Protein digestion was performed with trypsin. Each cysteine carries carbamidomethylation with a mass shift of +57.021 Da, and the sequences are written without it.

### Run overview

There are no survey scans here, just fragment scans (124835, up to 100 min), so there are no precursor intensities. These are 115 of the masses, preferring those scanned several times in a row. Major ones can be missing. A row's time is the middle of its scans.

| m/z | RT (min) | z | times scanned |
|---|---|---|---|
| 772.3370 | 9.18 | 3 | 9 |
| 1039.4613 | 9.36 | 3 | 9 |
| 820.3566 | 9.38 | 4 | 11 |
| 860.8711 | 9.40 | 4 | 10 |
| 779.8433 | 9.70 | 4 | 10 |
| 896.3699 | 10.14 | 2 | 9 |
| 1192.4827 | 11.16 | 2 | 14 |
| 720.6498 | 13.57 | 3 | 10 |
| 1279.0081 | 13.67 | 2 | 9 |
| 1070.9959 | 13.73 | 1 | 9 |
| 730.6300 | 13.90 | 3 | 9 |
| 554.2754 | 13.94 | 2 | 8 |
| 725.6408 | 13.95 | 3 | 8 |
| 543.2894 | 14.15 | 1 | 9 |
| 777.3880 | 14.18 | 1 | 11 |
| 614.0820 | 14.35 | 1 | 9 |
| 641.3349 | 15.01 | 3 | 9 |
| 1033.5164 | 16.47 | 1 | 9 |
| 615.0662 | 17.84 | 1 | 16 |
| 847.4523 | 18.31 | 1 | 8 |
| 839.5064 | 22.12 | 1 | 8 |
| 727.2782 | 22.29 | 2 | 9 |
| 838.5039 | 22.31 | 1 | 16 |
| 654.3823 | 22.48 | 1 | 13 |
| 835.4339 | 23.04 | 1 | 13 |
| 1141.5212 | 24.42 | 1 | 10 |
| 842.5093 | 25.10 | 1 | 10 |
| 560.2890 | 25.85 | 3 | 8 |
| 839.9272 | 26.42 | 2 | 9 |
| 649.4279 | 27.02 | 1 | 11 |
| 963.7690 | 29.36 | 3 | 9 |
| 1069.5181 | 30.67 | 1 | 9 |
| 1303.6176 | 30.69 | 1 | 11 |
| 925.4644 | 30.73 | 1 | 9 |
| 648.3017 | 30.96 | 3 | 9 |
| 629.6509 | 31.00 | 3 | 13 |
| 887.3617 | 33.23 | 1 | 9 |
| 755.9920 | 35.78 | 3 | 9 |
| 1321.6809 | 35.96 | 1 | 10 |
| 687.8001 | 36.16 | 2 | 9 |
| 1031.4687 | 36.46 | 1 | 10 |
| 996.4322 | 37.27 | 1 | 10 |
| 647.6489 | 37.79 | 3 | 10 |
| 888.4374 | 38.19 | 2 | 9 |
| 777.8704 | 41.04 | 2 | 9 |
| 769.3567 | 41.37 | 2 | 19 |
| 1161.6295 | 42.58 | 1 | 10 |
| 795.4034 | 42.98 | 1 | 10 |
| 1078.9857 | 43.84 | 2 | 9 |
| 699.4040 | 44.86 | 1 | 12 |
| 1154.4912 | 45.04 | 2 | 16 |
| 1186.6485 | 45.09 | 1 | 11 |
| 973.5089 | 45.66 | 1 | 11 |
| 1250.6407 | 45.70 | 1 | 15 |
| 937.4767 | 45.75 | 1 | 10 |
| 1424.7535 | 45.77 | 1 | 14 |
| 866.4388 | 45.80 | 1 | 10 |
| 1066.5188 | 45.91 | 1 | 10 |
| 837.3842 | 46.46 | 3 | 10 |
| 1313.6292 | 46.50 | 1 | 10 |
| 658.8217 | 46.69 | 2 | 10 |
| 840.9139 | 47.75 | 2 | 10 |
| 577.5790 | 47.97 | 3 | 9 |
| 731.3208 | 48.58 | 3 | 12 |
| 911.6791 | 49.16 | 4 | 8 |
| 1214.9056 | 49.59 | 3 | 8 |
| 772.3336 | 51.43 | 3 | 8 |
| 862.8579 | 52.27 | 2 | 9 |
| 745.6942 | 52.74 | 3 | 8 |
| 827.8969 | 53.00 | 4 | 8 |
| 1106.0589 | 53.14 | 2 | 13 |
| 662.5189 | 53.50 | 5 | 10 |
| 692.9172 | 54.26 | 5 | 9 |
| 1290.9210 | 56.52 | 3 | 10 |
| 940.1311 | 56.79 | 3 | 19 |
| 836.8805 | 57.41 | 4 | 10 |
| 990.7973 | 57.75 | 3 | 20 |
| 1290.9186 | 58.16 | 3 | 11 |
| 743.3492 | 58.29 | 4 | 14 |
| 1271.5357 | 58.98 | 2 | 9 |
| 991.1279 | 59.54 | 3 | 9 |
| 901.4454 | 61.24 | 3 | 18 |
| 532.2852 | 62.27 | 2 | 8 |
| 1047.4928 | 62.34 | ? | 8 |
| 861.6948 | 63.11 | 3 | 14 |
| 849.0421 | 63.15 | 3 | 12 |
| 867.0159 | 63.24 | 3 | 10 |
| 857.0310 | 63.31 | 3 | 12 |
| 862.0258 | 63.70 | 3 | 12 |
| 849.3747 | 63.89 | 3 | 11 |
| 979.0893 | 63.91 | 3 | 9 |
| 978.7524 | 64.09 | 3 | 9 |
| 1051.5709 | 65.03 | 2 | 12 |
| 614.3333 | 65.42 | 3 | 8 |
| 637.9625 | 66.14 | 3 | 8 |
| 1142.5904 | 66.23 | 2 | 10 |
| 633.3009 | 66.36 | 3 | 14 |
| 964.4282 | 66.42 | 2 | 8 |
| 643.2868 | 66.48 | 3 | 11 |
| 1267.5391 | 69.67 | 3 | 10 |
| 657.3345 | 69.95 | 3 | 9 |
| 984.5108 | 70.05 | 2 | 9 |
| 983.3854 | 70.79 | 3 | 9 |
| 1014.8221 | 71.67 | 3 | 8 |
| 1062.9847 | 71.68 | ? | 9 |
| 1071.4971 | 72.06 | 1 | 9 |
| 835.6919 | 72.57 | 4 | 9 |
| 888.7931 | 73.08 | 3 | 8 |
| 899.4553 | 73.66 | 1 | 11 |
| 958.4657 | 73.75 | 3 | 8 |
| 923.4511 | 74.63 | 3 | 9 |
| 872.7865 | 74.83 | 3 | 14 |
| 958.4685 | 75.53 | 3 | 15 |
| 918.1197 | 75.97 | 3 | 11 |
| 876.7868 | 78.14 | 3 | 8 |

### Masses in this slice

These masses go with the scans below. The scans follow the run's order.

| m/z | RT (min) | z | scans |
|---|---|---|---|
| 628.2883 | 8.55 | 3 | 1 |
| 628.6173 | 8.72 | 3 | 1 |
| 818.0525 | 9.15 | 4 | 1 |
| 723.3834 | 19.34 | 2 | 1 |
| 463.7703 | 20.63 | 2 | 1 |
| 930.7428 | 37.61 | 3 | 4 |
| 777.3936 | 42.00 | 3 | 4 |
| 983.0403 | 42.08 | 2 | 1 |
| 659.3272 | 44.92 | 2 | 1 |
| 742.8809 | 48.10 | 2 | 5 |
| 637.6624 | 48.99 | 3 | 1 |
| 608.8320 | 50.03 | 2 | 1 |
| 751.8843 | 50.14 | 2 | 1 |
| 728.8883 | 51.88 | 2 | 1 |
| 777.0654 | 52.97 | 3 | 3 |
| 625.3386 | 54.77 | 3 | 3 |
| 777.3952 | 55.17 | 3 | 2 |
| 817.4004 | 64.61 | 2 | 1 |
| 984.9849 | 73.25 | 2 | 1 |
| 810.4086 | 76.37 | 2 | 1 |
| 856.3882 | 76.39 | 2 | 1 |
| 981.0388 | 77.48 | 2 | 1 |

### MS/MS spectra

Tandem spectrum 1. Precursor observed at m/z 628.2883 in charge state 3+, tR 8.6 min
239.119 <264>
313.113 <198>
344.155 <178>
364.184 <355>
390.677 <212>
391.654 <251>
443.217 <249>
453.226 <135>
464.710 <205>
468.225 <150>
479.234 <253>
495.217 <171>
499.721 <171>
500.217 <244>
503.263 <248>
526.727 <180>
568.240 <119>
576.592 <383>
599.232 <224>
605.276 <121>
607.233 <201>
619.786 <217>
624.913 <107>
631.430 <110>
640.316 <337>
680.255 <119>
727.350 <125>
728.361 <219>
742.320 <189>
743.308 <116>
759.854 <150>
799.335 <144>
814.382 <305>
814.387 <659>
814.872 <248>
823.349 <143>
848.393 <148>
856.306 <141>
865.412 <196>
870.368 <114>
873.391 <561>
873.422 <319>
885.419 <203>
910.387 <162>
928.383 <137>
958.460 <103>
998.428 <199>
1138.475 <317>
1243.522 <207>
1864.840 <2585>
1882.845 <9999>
Sequences that fit:
- HTQNSSSGQAASSHEQAR: 99%
Assigned peaks: 364.184 y6^2, 391.654 b8-NH3^2, 443.217 y8^2, 499.721 b10^2, 503.263 y4, 526.727 b11-NH3^2, 568.240 b5, 640.316 y5, 727.350 y6, 742.320 b7, 799.335 b8, 814.382 y7, 873.391 y17^2, 885.419 y8, 998.428 b10, 1138.475 b12-H2O, 1243.522 b13, 1882.845 precursor

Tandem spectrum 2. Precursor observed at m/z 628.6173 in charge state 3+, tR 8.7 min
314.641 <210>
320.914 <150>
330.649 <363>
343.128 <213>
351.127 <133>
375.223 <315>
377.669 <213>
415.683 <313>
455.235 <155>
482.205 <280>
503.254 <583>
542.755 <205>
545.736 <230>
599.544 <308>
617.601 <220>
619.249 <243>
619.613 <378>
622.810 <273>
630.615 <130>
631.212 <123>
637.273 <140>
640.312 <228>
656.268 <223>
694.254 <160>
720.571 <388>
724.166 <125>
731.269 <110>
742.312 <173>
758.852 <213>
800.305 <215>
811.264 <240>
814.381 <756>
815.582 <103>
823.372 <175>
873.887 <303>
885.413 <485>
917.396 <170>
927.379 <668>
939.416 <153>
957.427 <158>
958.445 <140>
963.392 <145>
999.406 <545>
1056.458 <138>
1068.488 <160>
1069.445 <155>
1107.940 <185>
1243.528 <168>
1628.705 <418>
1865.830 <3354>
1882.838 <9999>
Sequences that fit:
- HTQ(+0.98)NSSSGQAASSHEQAR: 35%
- HTQNSSSGQAASSHEQAR at M+1: 30%
- HTQN(+0.98)SSSGQAASSHEQAR: 25%
Assigned peaks, assuming the first: 351.127 b3-NH3, 482.205 b4, 503.254 y4, 542.755 y10^2, 640.312 y5, 656.268 b6, 758.852 y15^2, 800.305 b8, 814.381 y7, 823.372 y16^2, 873.887 y17^2, 885.413 y8, 939.416 y9-NH3, 999.406 b10, 1628.705 y16-NH3

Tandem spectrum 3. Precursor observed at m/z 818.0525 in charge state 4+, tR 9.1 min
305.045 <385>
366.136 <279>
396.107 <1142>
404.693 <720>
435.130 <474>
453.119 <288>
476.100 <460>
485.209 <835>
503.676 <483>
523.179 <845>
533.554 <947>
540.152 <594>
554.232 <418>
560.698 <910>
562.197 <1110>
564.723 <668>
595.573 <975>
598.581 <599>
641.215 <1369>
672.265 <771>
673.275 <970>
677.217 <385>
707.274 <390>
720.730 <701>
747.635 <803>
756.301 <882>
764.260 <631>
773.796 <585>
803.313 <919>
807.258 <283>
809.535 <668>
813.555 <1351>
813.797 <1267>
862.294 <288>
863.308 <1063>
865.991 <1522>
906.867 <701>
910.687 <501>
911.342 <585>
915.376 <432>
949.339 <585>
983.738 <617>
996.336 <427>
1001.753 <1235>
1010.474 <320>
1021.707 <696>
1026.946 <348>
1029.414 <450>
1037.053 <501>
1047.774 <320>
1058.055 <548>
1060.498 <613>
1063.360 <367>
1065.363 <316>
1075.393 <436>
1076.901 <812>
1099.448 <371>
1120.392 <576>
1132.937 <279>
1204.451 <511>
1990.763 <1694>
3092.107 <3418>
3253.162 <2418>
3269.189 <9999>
Sequences that fit:
- HRPQSSDCCSQPSAGSSCCGGGSGQHSGGCC: 99%
Assigned peaks: 396.107 y3, 404.693 b7^2, 453.119 y4, 503.676 y10^2, 523.179 y11-H2O^2, 533.554 b14^3, 540.152 y5, 560.698 y12^2, 564.723 b9^2, 672.265 b11^2, 677.217 y6, 720.730 y14^2, 764.260 y15^2, 803.313 b23^3, 813.555 precursor-H2O^4, 813.797 precursor-NH3^4, 862.294 y8, 906.867 b17-NH3^2, 910.687 b26^3, 915.376 b17^2, 949.339 y9, 1063.360 y11, 1075.393 b19^2, 1120.392 y12, 1204.451 b23^2, 3269.189 precursor

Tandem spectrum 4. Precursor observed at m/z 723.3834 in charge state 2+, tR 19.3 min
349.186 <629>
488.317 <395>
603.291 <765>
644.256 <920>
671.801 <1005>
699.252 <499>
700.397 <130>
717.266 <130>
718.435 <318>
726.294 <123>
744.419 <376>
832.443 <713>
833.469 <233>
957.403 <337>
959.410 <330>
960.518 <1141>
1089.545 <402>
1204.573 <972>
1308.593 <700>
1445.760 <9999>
Sequences that fit:
- IKDEQDQTLSLR: 90%
Assigned peaks: 488.317 y4, 700.397 y6-NH3, 832.443 y7, 1089.545 y9, 1204.573 y10, 1445.760 precursor

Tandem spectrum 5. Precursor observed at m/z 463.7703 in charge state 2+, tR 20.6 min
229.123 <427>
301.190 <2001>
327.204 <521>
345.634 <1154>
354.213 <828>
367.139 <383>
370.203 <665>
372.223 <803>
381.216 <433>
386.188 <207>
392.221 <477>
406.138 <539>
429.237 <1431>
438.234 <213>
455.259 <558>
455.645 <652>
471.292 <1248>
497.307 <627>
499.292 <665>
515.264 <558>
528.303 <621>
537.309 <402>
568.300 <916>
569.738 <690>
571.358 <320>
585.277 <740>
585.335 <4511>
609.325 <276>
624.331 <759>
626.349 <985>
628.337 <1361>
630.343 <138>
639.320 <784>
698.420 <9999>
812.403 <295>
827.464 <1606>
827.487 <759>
Sequences that fit:
- VEINVAPGK: 99%
Assigned peaks: 301.190 y3, 327.204 internal INV, 354.213 y4-H2O, 372.223 y4, 438.234 b4-H2O, 455.259 precursor-NH3^2, 471.292 y5, 537.309 b5-H2O, 568.300 y6-NH3, 585.335 y6, 609.325 b6-NH3, 626.349 b6, 698.420 y7, 827.464 y8

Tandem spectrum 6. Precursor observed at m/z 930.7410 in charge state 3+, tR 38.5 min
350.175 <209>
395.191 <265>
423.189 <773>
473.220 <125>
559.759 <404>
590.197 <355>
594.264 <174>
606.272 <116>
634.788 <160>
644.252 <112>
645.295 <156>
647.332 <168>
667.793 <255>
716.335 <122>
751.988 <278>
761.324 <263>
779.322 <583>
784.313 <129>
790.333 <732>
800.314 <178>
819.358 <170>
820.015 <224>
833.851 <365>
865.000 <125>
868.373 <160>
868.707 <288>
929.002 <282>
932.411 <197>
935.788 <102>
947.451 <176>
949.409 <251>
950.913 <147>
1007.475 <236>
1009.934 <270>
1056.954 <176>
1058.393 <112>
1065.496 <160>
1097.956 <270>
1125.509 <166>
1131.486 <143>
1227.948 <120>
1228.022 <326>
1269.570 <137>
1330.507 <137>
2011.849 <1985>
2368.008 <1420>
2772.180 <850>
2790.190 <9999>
Sequences that fit:
- TSFSPCVPQ(+0.98)CQTQGSYGSFTEQHR: 20%
- TSFSPCVPQCQTQ(+0.98)GSYGSFTEQHR: 20%
- TSFSPCVPQCQ(+0.98)TQGSYGSFTEQHR: 20%
The fragments leave the site open.
Assigned peaks, assuming the first: 395.191 a4, 423.189 b4, 606.272 y10^2, 634.788 y11^2, 761.324 b7-H2O, 949.409 y16-NH3^2, 1228.022 y21^2, 2011.849 y17, 2368.008 y20, 2790.190 precursor

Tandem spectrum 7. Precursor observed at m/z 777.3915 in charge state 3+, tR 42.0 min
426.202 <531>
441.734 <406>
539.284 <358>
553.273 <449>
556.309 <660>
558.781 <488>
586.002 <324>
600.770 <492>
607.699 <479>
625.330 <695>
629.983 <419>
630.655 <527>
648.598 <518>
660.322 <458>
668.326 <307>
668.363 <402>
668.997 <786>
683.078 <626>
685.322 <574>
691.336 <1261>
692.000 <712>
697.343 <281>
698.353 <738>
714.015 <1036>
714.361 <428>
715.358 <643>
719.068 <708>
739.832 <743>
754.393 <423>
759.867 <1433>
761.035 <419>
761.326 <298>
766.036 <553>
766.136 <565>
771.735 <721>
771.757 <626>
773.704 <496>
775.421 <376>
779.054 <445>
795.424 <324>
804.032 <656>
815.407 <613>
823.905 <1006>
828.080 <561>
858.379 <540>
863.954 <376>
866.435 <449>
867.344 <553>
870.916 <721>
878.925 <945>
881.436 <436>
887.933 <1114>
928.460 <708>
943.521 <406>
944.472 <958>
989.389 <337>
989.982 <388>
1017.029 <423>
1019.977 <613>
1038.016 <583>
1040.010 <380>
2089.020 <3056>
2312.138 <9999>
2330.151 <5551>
Sequences that fit:
- QISNLQQSISDAEQRGEN(+0.98)ALK: 20%
- QISNLQQSISDAEQ(+0.98)RGENALK: 20%
The fragments leave the site open.
Assigned peaks, assuming the first: 426.202 b4-NH3, 539.284 b5-NH3, 556.309 b5, 558.781 y10^2, 759.867 y14^2, 823.905 y15^2, 878.925 y16-H2O^2, 881.436 b8-H2O, 887.933 y16^2, 944.472 y17^2, 2089.020 y19, 2330.151 precursor

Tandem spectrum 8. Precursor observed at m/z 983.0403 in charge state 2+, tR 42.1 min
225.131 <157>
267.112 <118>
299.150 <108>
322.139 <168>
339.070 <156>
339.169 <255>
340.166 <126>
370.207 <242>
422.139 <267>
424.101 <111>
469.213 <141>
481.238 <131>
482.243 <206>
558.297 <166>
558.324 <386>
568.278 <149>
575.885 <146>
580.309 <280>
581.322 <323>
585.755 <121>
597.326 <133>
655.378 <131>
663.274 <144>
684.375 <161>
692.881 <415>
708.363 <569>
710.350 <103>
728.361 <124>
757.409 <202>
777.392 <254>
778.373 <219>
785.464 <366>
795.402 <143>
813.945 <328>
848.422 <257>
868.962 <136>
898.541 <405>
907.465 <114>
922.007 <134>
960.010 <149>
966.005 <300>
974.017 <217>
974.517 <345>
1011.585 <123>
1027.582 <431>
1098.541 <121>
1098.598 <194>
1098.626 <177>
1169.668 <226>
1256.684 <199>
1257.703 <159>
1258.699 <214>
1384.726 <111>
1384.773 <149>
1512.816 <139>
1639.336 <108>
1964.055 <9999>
Sequences that fit:
- LQQQVQRGPGSARQPTGR at M+1: 60%
Assigned peaks: 370.207 b3, 481.238 b4-NH3, 558.297 y5, 580.309 b5-NH3, 597.326 b5, 684.375 y13^2, 708.363 b6-NH3, 974.017 precursor-NH3^2, 974.517 precursor-NH3^2 13C, 1964.055 precursor

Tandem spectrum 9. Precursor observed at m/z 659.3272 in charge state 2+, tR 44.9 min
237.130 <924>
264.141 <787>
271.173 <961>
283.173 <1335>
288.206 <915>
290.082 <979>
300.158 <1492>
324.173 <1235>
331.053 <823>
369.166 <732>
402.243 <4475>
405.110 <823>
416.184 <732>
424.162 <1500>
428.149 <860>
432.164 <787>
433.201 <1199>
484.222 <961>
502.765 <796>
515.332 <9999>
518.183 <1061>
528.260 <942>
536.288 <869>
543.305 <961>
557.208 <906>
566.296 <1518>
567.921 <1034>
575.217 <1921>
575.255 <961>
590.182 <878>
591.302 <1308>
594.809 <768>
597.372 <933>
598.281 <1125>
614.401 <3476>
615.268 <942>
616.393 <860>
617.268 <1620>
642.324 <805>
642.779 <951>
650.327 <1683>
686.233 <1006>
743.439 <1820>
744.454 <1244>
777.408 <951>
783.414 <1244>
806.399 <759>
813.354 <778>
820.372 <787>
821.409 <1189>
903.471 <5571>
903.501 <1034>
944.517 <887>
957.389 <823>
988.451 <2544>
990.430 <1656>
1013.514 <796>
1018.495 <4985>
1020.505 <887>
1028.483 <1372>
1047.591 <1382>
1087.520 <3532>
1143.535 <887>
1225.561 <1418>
Sequences that fit:
- EGIDCEVINLR: 99%
Assigned peaks: 271.173 y2-NH3, 288.206 y2, 290.082 internal CE, 300.158 b3, 402.243 y3, 405.110 internal DCE, 515.332 y4, 557.208 b5-H2O, 566.296 y9^2, 575.217 b5, 594.809 y10^2, 597.372 y5-NH3, 614.401 y5, 650.327 precursor-H2O^2, 686.233 b6-H2O, 743.439 y6, 903.471 y7, 1018.495 y8, 1143.535 b10

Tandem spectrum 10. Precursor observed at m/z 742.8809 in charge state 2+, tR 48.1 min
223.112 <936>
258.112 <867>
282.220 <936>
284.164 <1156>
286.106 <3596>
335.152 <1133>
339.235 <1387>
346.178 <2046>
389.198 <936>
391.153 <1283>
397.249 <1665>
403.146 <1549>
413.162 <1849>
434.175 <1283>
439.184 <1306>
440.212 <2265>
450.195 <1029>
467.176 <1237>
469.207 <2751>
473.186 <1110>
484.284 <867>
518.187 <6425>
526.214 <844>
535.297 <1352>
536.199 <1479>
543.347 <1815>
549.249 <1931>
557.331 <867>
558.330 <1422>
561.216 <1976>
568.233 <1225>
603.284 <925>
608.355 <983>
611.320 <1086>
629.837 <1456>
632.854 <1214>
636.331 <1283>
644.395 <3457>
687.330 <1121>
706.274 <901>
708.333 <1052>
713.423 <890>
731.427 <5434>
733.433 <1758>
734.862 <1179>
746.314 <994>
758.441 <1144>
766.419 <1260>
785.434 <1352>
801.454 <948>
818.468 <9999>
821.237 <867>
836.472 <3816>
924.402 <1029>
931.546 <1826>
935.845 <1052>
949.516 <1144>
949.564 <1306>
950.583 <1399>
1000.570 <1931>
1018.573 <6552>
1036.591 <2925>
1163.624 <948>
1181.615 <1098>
Sequences that fit: unassigned

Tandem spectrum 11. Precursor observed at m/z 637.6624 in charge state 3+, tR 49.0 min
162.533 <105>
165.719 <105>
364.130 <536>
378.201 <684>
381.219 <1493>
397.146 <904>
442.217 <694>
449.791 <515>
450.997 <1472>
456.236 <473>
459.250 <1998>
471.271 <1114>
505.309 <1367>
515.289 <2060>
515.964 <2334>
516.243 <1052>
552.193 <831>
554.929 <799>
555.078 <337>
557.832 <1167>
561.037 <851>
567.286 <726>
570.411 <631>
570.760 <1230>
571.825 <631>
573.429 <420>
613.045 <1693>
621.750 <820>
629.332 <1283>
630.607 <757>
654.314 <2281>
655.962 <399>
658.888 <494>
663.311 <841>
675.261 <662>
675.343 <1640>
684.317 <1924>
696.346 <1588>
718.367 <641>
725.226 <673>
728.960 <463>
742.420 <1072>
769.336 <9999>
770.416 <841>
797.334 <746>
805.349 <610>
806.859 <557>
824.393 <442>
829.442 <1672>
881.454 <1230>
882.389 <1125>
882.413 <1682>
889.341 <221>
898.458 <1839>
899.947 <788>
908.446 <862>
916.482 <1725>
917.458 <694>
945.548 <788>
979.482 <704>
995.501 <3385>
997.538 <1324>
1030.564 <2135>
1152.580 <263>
Sequences that fit:
- LSNKGELSSLLDSDAYAK: 99%
Assigned peaks: 381.219 y3, 515.289 b10^2, 567.286 y5, 571.825 b11^2, 629.332 b6, 654.314 y6, 742.420 b7, 769.336 y7, 829.442 b8, 882.413 y8, 898.458 b9-H2O, 916.482 b9, 995.501 y9

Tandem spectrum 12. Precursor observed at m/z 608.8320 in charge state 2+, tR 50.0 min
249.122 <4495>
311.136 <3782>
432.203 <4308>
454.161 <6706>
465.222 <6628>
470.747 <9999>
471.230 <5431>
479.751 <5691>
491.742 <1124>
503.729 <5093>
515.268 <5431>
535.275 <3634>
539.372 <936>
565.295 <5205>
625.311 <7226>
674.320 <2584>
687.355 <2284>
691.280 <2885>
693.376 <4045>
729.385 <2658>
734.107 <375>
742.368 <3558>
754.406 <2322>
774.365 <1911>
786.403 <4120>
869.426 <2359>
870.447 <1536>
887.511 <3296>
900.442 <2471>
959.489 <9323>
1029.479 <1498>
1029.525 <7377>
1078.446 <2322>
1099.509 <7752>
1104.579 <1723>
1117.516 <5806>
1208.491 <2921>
Sequences that fit: no peptide assigned

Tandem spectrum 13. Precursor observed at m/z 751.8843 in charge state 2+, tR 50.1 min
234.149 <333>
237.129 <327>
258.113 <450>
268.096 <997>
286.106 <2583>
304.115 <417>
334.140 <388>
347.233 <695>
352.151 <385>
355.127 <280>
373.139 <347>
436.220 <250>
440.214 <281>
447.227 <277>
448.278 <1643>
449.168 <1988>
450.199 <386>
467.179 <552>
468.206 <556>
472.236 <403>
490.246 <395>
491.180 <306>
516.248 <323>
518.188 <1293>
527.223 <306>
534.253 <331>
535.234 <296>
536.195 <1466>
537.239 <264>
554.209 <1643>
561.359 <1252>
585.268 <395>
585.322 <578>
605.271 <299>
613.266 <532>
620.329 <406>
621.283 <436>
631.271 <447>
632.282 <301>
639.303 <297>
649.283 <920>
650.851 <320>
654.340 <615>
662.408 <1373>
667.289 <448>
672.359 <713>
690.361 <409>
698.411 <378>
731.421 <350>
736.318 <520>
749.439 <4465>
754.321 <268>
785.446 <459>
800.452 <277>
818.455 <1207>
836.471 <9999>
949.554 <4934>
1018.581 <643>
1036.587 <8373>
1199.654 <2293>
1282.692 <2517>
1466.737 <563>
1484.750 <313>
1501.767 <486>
Sequences that fit:
- DSTYSLSSTLTLSK: 99%
Assigned peaks: 234.149 y2, 286.106 b3-H2O, 304.115 b3, 334.140 internal STY-H2O, 347.233 y3, 352.151 internal STY, 448.278 y4, 449.168 b4-H2O, 467.179 b4, 536.195 b5-H2O, 554.209 b5, 561.359 y5, 649.283 b6-H2O, 650.851 y12^2, 662.408 y6, 667.289 b6, 731.421 y7-H2O, 736.318 b7-H2O, 749.439 y7, 754.321 b7, 818.455 y8-H2O, 836.471 y8, 949.554 y9, 1018.581 y10-H2O, 1036.587 y10, 1199.654 y11, 1282.692 y12-H2O

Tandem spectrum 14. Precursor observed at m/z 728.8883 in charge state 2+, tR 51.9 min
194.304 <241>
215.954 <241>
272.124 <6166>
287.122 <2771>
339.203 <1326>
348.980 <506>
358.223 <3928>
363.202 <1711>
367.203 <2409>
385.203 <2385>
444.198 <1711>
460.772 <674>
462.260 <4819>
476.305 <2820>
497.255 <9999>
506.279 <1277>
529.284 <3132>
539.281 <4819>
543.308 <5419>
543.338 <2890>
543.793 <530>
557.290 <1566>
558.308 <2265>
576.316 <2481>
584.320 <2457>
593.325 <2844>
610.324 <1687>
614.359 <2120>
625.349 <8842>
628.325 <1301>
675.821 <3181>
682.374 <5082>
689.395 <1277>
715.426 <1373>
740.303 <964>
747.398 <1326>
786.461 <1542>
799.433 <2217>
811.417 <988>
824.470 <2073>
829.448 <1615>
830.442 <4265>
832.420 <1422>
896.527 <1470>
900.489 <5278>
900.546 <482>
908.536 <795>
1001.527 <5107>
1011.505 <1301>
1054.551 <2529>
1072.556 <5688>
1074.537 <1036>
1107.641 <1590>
Sequences that fit:
- EAALATAFGKPIHM: 99%
Assigned peaks: 272.124 b3, 287.122 y2, 367.203 b4-H2O, 385.203 b4, 497.255 y4, 529.284 b11^2, 539.281 b6-H2O, 557.290 b6, 584.320 y11-H2O^2, 593.325 y11^2, 610.324 b7-H2O, 625.349 y5, 628.325 b7, 682.374 y6, 829.448 y7, 832.420 b9, 900.489 y8, 1001.527 y9, 1054.551 y10-H2O, 1072.556 y10

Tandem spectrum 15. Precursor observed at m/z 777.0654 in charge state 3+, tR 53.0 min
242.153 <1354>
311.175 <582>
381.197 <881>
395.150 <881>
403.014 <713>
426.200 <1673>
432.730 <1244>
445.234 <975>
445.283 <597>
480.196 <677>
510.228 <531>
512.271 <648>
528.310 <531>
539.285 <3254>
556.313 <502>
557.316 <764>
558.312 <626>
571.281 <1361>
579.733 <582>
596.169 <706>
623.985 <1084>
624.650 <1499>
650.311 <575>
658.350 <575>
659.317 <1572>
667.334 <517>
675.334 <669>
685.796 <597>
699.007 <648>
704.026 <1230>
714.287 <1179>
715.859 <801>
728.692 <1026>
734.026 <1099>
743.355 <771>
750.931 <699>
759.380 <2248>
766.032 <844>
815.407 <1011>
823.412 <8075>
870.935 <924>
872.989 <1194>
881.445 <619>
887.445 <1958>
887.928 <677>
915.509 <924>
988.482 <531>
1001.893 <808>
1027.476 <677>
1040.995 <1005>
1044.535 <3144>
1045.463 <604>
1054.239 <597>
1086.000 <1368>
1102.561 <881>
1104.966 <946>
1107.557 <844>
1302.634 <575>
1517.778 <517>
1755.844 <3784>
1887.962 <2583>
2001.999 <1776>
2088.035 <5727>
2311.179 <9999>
Sequences that fit:
- QISNLQQSISDAEQRGENALK: 99%
Assigned peaks: 242.153 b2, 311.175 b3-H2O, 426.200 b4-NH3, 445.283 y4, 539.285 b5-NH3, 556.313 b5, 650.311 y12-H2O^2, 659.317 y12^2, 667.334 b6-NH3, 715.859 y13^2, 759.380 y14^2, 823.412 y15^2, 881.445 b8-H2O, 887.445 y16^2, 915.509 y8, 1044.535 y9, 1517.778 y14, 1755.844 b16, 2088.035 y19

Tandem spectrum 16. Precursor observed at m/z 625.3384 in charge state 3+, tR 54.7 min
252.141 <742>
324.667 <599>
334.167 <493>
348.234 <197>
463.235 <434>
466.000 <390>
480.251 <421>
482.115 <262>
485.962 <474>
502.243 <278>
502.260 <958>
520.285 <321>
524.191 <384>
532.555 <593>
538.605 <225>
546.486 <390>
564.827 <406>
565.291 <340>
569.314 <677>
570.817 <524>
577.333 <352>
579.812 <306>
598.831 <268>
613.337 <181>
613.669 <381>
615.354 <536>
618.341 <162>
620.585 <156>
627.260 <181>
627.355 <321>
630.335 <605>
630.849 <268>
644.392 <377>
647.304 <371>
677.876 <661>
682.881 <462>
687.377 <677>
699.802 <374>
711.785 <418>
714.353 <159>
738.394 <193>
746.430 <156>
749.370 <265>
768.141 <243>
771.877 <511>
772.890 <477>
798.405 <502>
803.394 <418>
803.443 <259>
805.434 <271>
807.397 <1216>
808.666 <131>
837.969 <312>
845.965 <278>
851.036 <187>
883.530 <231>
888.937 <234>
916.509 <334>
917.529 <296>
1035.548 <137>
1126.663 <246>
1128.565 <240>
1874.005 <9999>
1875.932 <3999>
Sequences that fit:
- PSPIDHTPLLSTLPETR: 65%
Assigned peaks: 502.260 y4, 570.817 b11-H2O^2, 579.812 b11^2, 615.354 y5, 630.335 b12^2, 647.304 b6, 677.876 b13-H2O^2, 682.881 y12^2, 916.509 y8, 1126.663 y10, 1874.005 precursor

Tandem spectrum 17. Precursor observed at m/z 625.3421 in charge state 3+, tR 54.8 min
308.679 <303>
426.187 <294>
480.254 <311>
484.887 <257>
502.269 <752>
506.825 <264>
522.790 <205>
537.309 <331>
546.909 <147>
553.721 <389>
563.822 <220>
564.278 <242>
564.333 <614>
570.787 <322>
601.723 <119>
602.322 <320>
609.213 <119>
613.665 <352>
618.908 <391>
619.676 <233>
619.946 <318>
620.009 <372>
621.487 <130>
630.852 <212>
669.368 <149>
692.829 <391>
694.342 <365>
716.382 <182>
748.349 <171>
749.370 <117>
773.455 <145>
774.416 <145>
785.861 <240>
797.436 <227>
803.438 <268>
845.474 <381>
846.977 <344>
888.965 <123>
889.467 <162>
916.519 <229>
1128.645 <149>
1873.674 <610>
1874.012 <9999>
Sequences that fit:
- PSPIDHTPLLSTLPETR: 70%
Assigned peaks: 502.269 y4, 563.822 y10^2, 716.382 y6, 748.349 b7, 803.438 y7, 845.474 y15^2, 888.965 y16^2, 889.467 y16^2 13C, 916.519 y8, 1874.012 precursor

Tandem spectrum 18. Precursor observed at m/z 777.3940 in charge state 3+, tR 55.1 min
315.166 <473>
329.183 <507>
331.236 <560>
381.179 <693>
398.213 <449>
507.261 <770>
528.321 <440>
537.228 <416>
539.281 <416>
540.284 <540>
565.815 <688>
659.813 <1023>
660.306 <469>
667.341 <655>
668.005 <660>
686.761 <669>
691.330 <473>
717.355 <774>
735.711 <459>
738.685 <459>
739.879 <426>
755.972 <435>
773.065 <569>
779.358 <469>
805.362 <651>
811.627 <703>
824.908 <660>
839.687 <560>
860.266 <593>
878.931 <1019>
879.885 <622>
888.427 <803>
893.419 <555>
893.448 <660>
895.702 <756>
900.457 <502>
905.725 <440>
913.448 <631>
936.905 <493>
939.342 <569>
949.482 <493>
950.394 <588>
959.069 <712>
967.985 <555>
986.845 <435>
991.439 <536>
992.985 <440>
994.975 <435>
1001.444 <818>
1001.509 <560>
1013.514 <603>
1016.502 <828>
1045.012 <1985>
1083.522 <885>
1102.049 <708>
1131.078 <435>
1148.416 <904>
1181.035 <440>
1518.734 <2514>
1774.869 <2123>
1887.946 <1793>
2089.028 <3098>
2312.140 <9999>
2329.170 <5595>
Compared with scan 15, the neutral mass is about 0.99 Da heavier. Shifted by that mass, divided by the ion's charge: that scan's y12^2 to 659.813, y14 to 1518.734, y19 to 2089.028.
Sequences that fit:
- QISNLQQSISDAEQRGEN(+0.98)ALK: 55%
- QISNLQQSISDAEQ(+0.98)RGENALK: 30%
The fragments leave the site open.
Assigned peaks, assuming the first: 315.166 internal ISN, 329.183 b3, 331.236 y3, 539.281 b5-NH3, 659.813 y12^2, 667.341 b6-NH3, 668.005 y18^3, 878.931 y16-H2O^2, 992.985 y18-NH3^2, 1001.509 y18^2, 1045.012 y19^2, 1083.522 b20-H2O^2, 1518.734 y14, 1774.869 y16, 1887.946 y17, 2089.028 y19

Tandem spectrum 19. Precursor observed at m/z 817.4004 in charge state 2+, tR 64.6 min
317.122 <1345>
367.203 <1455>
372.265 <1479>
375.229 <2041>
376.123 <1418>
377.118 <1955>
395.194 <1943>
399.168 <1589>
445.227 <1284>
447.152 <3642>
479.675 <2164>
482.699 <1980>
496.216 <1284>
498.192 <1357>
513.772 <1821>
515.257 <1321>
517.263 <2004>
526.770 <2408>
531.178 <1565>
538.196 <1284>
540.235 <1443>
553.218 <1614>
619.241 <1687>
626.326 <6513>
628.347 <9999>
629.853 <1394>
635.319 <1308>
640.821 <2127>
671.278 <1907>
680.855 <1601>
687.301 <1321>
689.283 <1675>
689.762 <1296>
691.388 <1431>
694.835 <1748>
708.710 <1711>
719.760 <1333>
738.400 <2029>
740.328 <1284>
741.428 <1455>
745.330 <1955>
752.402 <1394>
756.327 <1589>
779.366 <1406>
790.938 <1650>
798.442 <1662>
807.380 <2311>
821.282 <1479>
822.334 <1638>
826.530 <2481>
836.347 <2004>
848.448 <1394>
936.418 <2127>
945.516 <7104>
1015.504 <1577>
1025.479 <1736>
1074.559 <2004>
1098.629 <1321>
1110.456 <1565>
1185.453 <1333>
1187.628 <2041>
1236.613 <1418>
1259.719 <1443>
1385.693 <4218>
Sequences that fit:
- MDEALEFGLPGVAER: 99%
Assigned peaks: 376.123 b3, 447.152 b4, 628.347 y6, 629.853 y12^2, 671.278 b6-H2O, 689.283 b6, 741.428 y7, 798.442 y8, 836.347 b7, 945.516 y9, 1074.559 y10, 1187.628 y11

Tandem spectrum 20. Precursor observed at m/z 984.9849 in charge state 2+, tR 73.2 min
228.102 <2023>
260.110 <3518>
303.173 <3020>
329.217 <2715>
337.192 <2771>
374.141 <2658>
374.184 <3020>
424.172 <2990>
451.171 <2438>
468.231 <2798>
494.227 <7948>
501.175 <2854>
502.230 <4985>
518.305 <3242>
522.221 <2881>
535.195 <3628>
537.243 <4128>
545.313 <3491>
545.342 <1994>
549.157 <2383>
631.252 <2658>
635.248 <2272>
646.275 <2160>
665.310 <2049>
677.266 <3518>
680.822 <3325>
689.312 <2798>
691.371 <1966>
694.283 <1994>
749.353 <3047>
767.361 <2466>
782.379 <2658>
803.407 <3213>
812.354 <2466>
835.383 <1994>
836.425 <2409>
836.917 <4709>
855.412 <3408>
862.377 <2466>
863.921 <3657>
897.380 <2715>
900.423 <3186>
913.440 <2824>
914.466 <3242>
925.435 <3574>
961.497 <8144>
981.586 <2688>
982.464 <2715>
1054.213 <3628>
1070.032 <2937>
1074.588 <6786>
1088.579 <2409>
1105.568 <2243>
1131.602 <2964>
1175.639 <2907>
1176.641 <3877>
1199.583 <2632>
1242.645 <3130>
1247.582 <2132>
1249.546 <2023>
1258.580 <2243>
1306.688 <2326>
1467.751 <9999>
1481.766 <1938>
Sequences that fit:
- LEMQYETLQEELMALK: 45%
Assigned peaks: 502.230 b4, 522.221 internal QYET, 855.412 y14-NH3^2, 863.921 y14^2, 961.497 y8, 1074.588 y9, 1175.639 y10, 1176.641 y10 13C, 1247.582 b10-H2O, 1467.751 y12

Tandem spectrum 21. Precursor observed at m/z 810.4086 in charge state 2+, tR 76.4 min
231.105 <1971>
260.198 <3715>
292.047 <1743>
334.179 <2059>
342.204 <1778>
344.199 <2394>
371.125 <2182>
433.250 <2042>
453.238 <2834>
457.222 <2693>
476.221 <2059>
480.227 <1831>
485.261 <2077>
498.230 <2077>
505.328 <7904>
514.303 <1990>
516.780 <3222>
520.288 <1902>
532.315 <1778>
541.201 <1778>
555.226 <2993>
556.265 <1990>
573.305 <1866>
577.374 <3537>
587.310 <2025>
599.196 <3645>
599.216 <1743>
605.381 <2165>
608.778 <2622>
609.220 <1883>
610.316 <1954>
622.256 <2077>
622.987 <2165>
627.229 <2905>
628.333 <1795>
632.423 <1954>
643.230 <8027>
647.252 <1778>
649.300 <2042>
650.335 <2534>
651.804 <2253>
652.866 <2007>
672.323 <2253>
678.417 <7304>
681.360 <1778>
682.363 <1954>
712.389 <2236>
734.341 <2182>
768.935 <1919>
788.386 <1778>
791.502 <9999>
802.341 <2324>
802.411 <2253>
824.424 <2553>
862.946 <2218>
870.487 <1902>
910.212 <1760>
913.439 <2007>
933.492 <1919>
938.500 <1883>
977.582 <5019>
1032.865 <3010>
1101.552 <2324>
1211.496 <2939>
Sequences that fit:
- GNSEGN(-17.03)TWLTAFVLK: 20%
- GN(-17.03)SEGNTWLTAFVLK: 15%
The fragments leave the site open.
Assigned peaks, assuming the first: 231.105 a3, 260.198 y2, 371.125 b4-NH3, 577.374 y5, 643.230 b7, 678.417 y6, 681.360 y12^2, 791.502 y7, 977.582 y8

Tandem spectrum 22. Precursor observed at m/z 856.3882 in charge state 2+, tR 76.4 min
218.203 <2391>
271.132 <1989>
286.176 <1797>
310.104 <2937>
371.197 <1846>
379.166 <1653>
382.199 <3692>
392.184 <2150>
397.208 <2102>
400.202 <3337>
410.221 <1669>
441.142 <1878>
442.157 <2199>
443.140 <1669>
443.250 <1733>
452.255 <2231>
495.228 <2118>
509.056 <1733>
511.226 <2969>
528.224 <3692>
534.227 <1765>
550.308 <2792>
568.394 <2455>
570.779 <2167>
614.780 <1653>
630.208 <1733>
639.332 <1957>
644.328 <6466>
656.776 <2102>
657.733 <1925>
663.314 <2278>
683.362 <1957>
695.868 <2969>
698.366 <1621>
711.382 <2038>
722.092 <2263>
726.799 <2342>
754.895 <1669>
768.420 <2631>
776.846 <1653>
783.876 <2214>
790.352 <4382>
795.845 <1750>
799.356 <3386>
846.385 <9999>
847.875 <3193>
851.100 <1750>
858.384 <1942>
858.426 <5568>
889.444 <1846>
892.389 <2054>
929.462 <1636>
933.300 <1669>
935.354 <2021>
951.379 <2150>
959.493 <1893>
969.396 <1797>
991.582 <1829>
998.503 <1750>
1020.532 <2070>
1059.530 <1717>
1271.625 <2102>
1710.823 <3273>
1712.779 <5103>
Sequences that fit:
- NPDDPDTVDVIMHML: 75%
Assigned peaks: 310.104 b3-NH3, 400.202 y3, 442.157 b4, 443.140 internal DDPD, 644.328 y5, 790.352 y14-H2O^2, 799.356 y14^2, 847.875 precursor-NH3^2, 858.426 y7, 951.379 b9-H2O, 969.396 b9

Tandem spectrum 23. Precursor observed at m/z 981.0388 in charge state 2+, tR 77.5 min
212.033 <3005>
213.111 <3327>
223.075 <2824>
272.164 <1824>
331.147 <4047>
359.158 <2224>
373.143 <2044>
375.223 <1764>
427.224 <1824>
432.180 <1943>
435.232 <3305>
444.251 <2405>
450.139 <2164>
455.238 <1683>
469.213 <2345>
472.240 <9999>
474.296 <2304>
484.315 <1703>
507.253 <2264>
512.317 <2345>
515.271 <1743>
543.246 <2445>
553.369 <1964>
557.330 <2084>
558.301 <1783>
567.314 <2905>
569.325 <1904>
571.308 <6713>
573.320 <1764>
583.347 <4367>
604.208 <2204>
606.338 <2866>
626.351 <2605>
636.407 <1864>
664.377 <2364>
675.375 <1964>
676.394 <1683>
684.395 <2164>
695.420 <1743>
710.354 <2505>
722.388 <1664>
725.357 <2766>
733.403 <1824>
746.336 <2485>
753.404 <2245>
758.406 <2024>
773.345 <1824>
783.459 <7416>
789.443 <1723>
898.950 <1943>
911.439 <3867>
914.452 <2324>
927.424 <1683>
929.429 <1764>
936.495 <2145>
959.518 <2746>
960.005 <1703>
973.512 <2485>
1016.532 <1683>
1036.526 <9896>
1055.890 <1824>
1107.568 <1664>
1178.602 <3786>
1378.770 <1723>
Sequences that fit:
- ATEGIIVVAATNFAEVLDK: 90%
Assigned peaks: 359.158 b4, 375.223 y3, 472.240 b5, 474.296 y4, 567.314 b6-H2O, 684.395 b7, 783.459 b8, 936.495 y18-H2O^2, 1036.526 y9, 1107.568 y10, 1178.602 y11

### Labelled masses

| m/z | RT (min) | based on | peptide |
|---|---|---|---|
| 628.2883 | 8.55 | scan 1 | HTQNSSSGQAASSHEQAR |
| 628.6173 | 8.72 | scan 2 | HTQ(+0.98)NSSSGQAASSHEQAR (modification uncertain) |
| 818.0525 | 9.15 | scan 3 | HRPQSSDCCSQPSAGSSCCGGGSGQHSGGCC |
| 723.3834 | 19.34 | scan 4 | IKDEQDQTLSLR |
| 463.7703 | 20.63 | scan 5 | VEINVAPGK |
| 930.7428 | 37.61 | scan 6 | TSFSPCVPQ(+0.98)CQTQGSYGSFTEQHR (only a guess) |
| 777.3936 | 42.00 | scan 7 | QISNLQQSISDAEQRGEN(+0.98)ALK (only a guess) |
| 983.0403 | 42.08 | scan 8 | LQQQVQRGPGSARQPTGR at M+1 (uncertain) |
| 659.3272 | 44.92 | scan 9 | EGIDCEVINLR |
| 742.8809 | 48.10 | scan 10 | no label |
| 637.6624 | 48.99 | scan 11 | LSNKGELSSLLDSDAYAK |
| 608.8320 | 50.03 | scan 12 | no label |
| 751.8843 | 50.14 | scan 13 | DSTYSLSSTLTLSK |
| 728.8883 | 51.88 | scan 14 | EAALATAFGKPIHM |
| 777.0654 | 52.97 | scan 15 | QISNLQQSISDAEQRGENALK |
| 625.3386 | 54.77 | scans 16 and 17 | PSPIDHTPLLSTLPETR (uncertain) |
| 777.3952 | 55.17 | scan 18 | QISNLQQSISDAEQRGEN(+0.98)ALK (uncertain) |
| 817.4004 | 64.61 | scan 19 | MDEALEFGLPGVAER |
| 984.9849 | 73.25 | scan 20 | LEMQYETLQEELMALK (only a guess) |
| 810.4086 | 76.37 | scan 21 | GNSEGN(-17.03)TWLTAFVLK (only a guess) |
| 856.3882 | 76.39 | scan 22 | NPDDPDTVDVIMHML (uncertain) |
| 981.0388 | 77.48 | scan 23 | ATEGIIVVAATNFAEVLDK |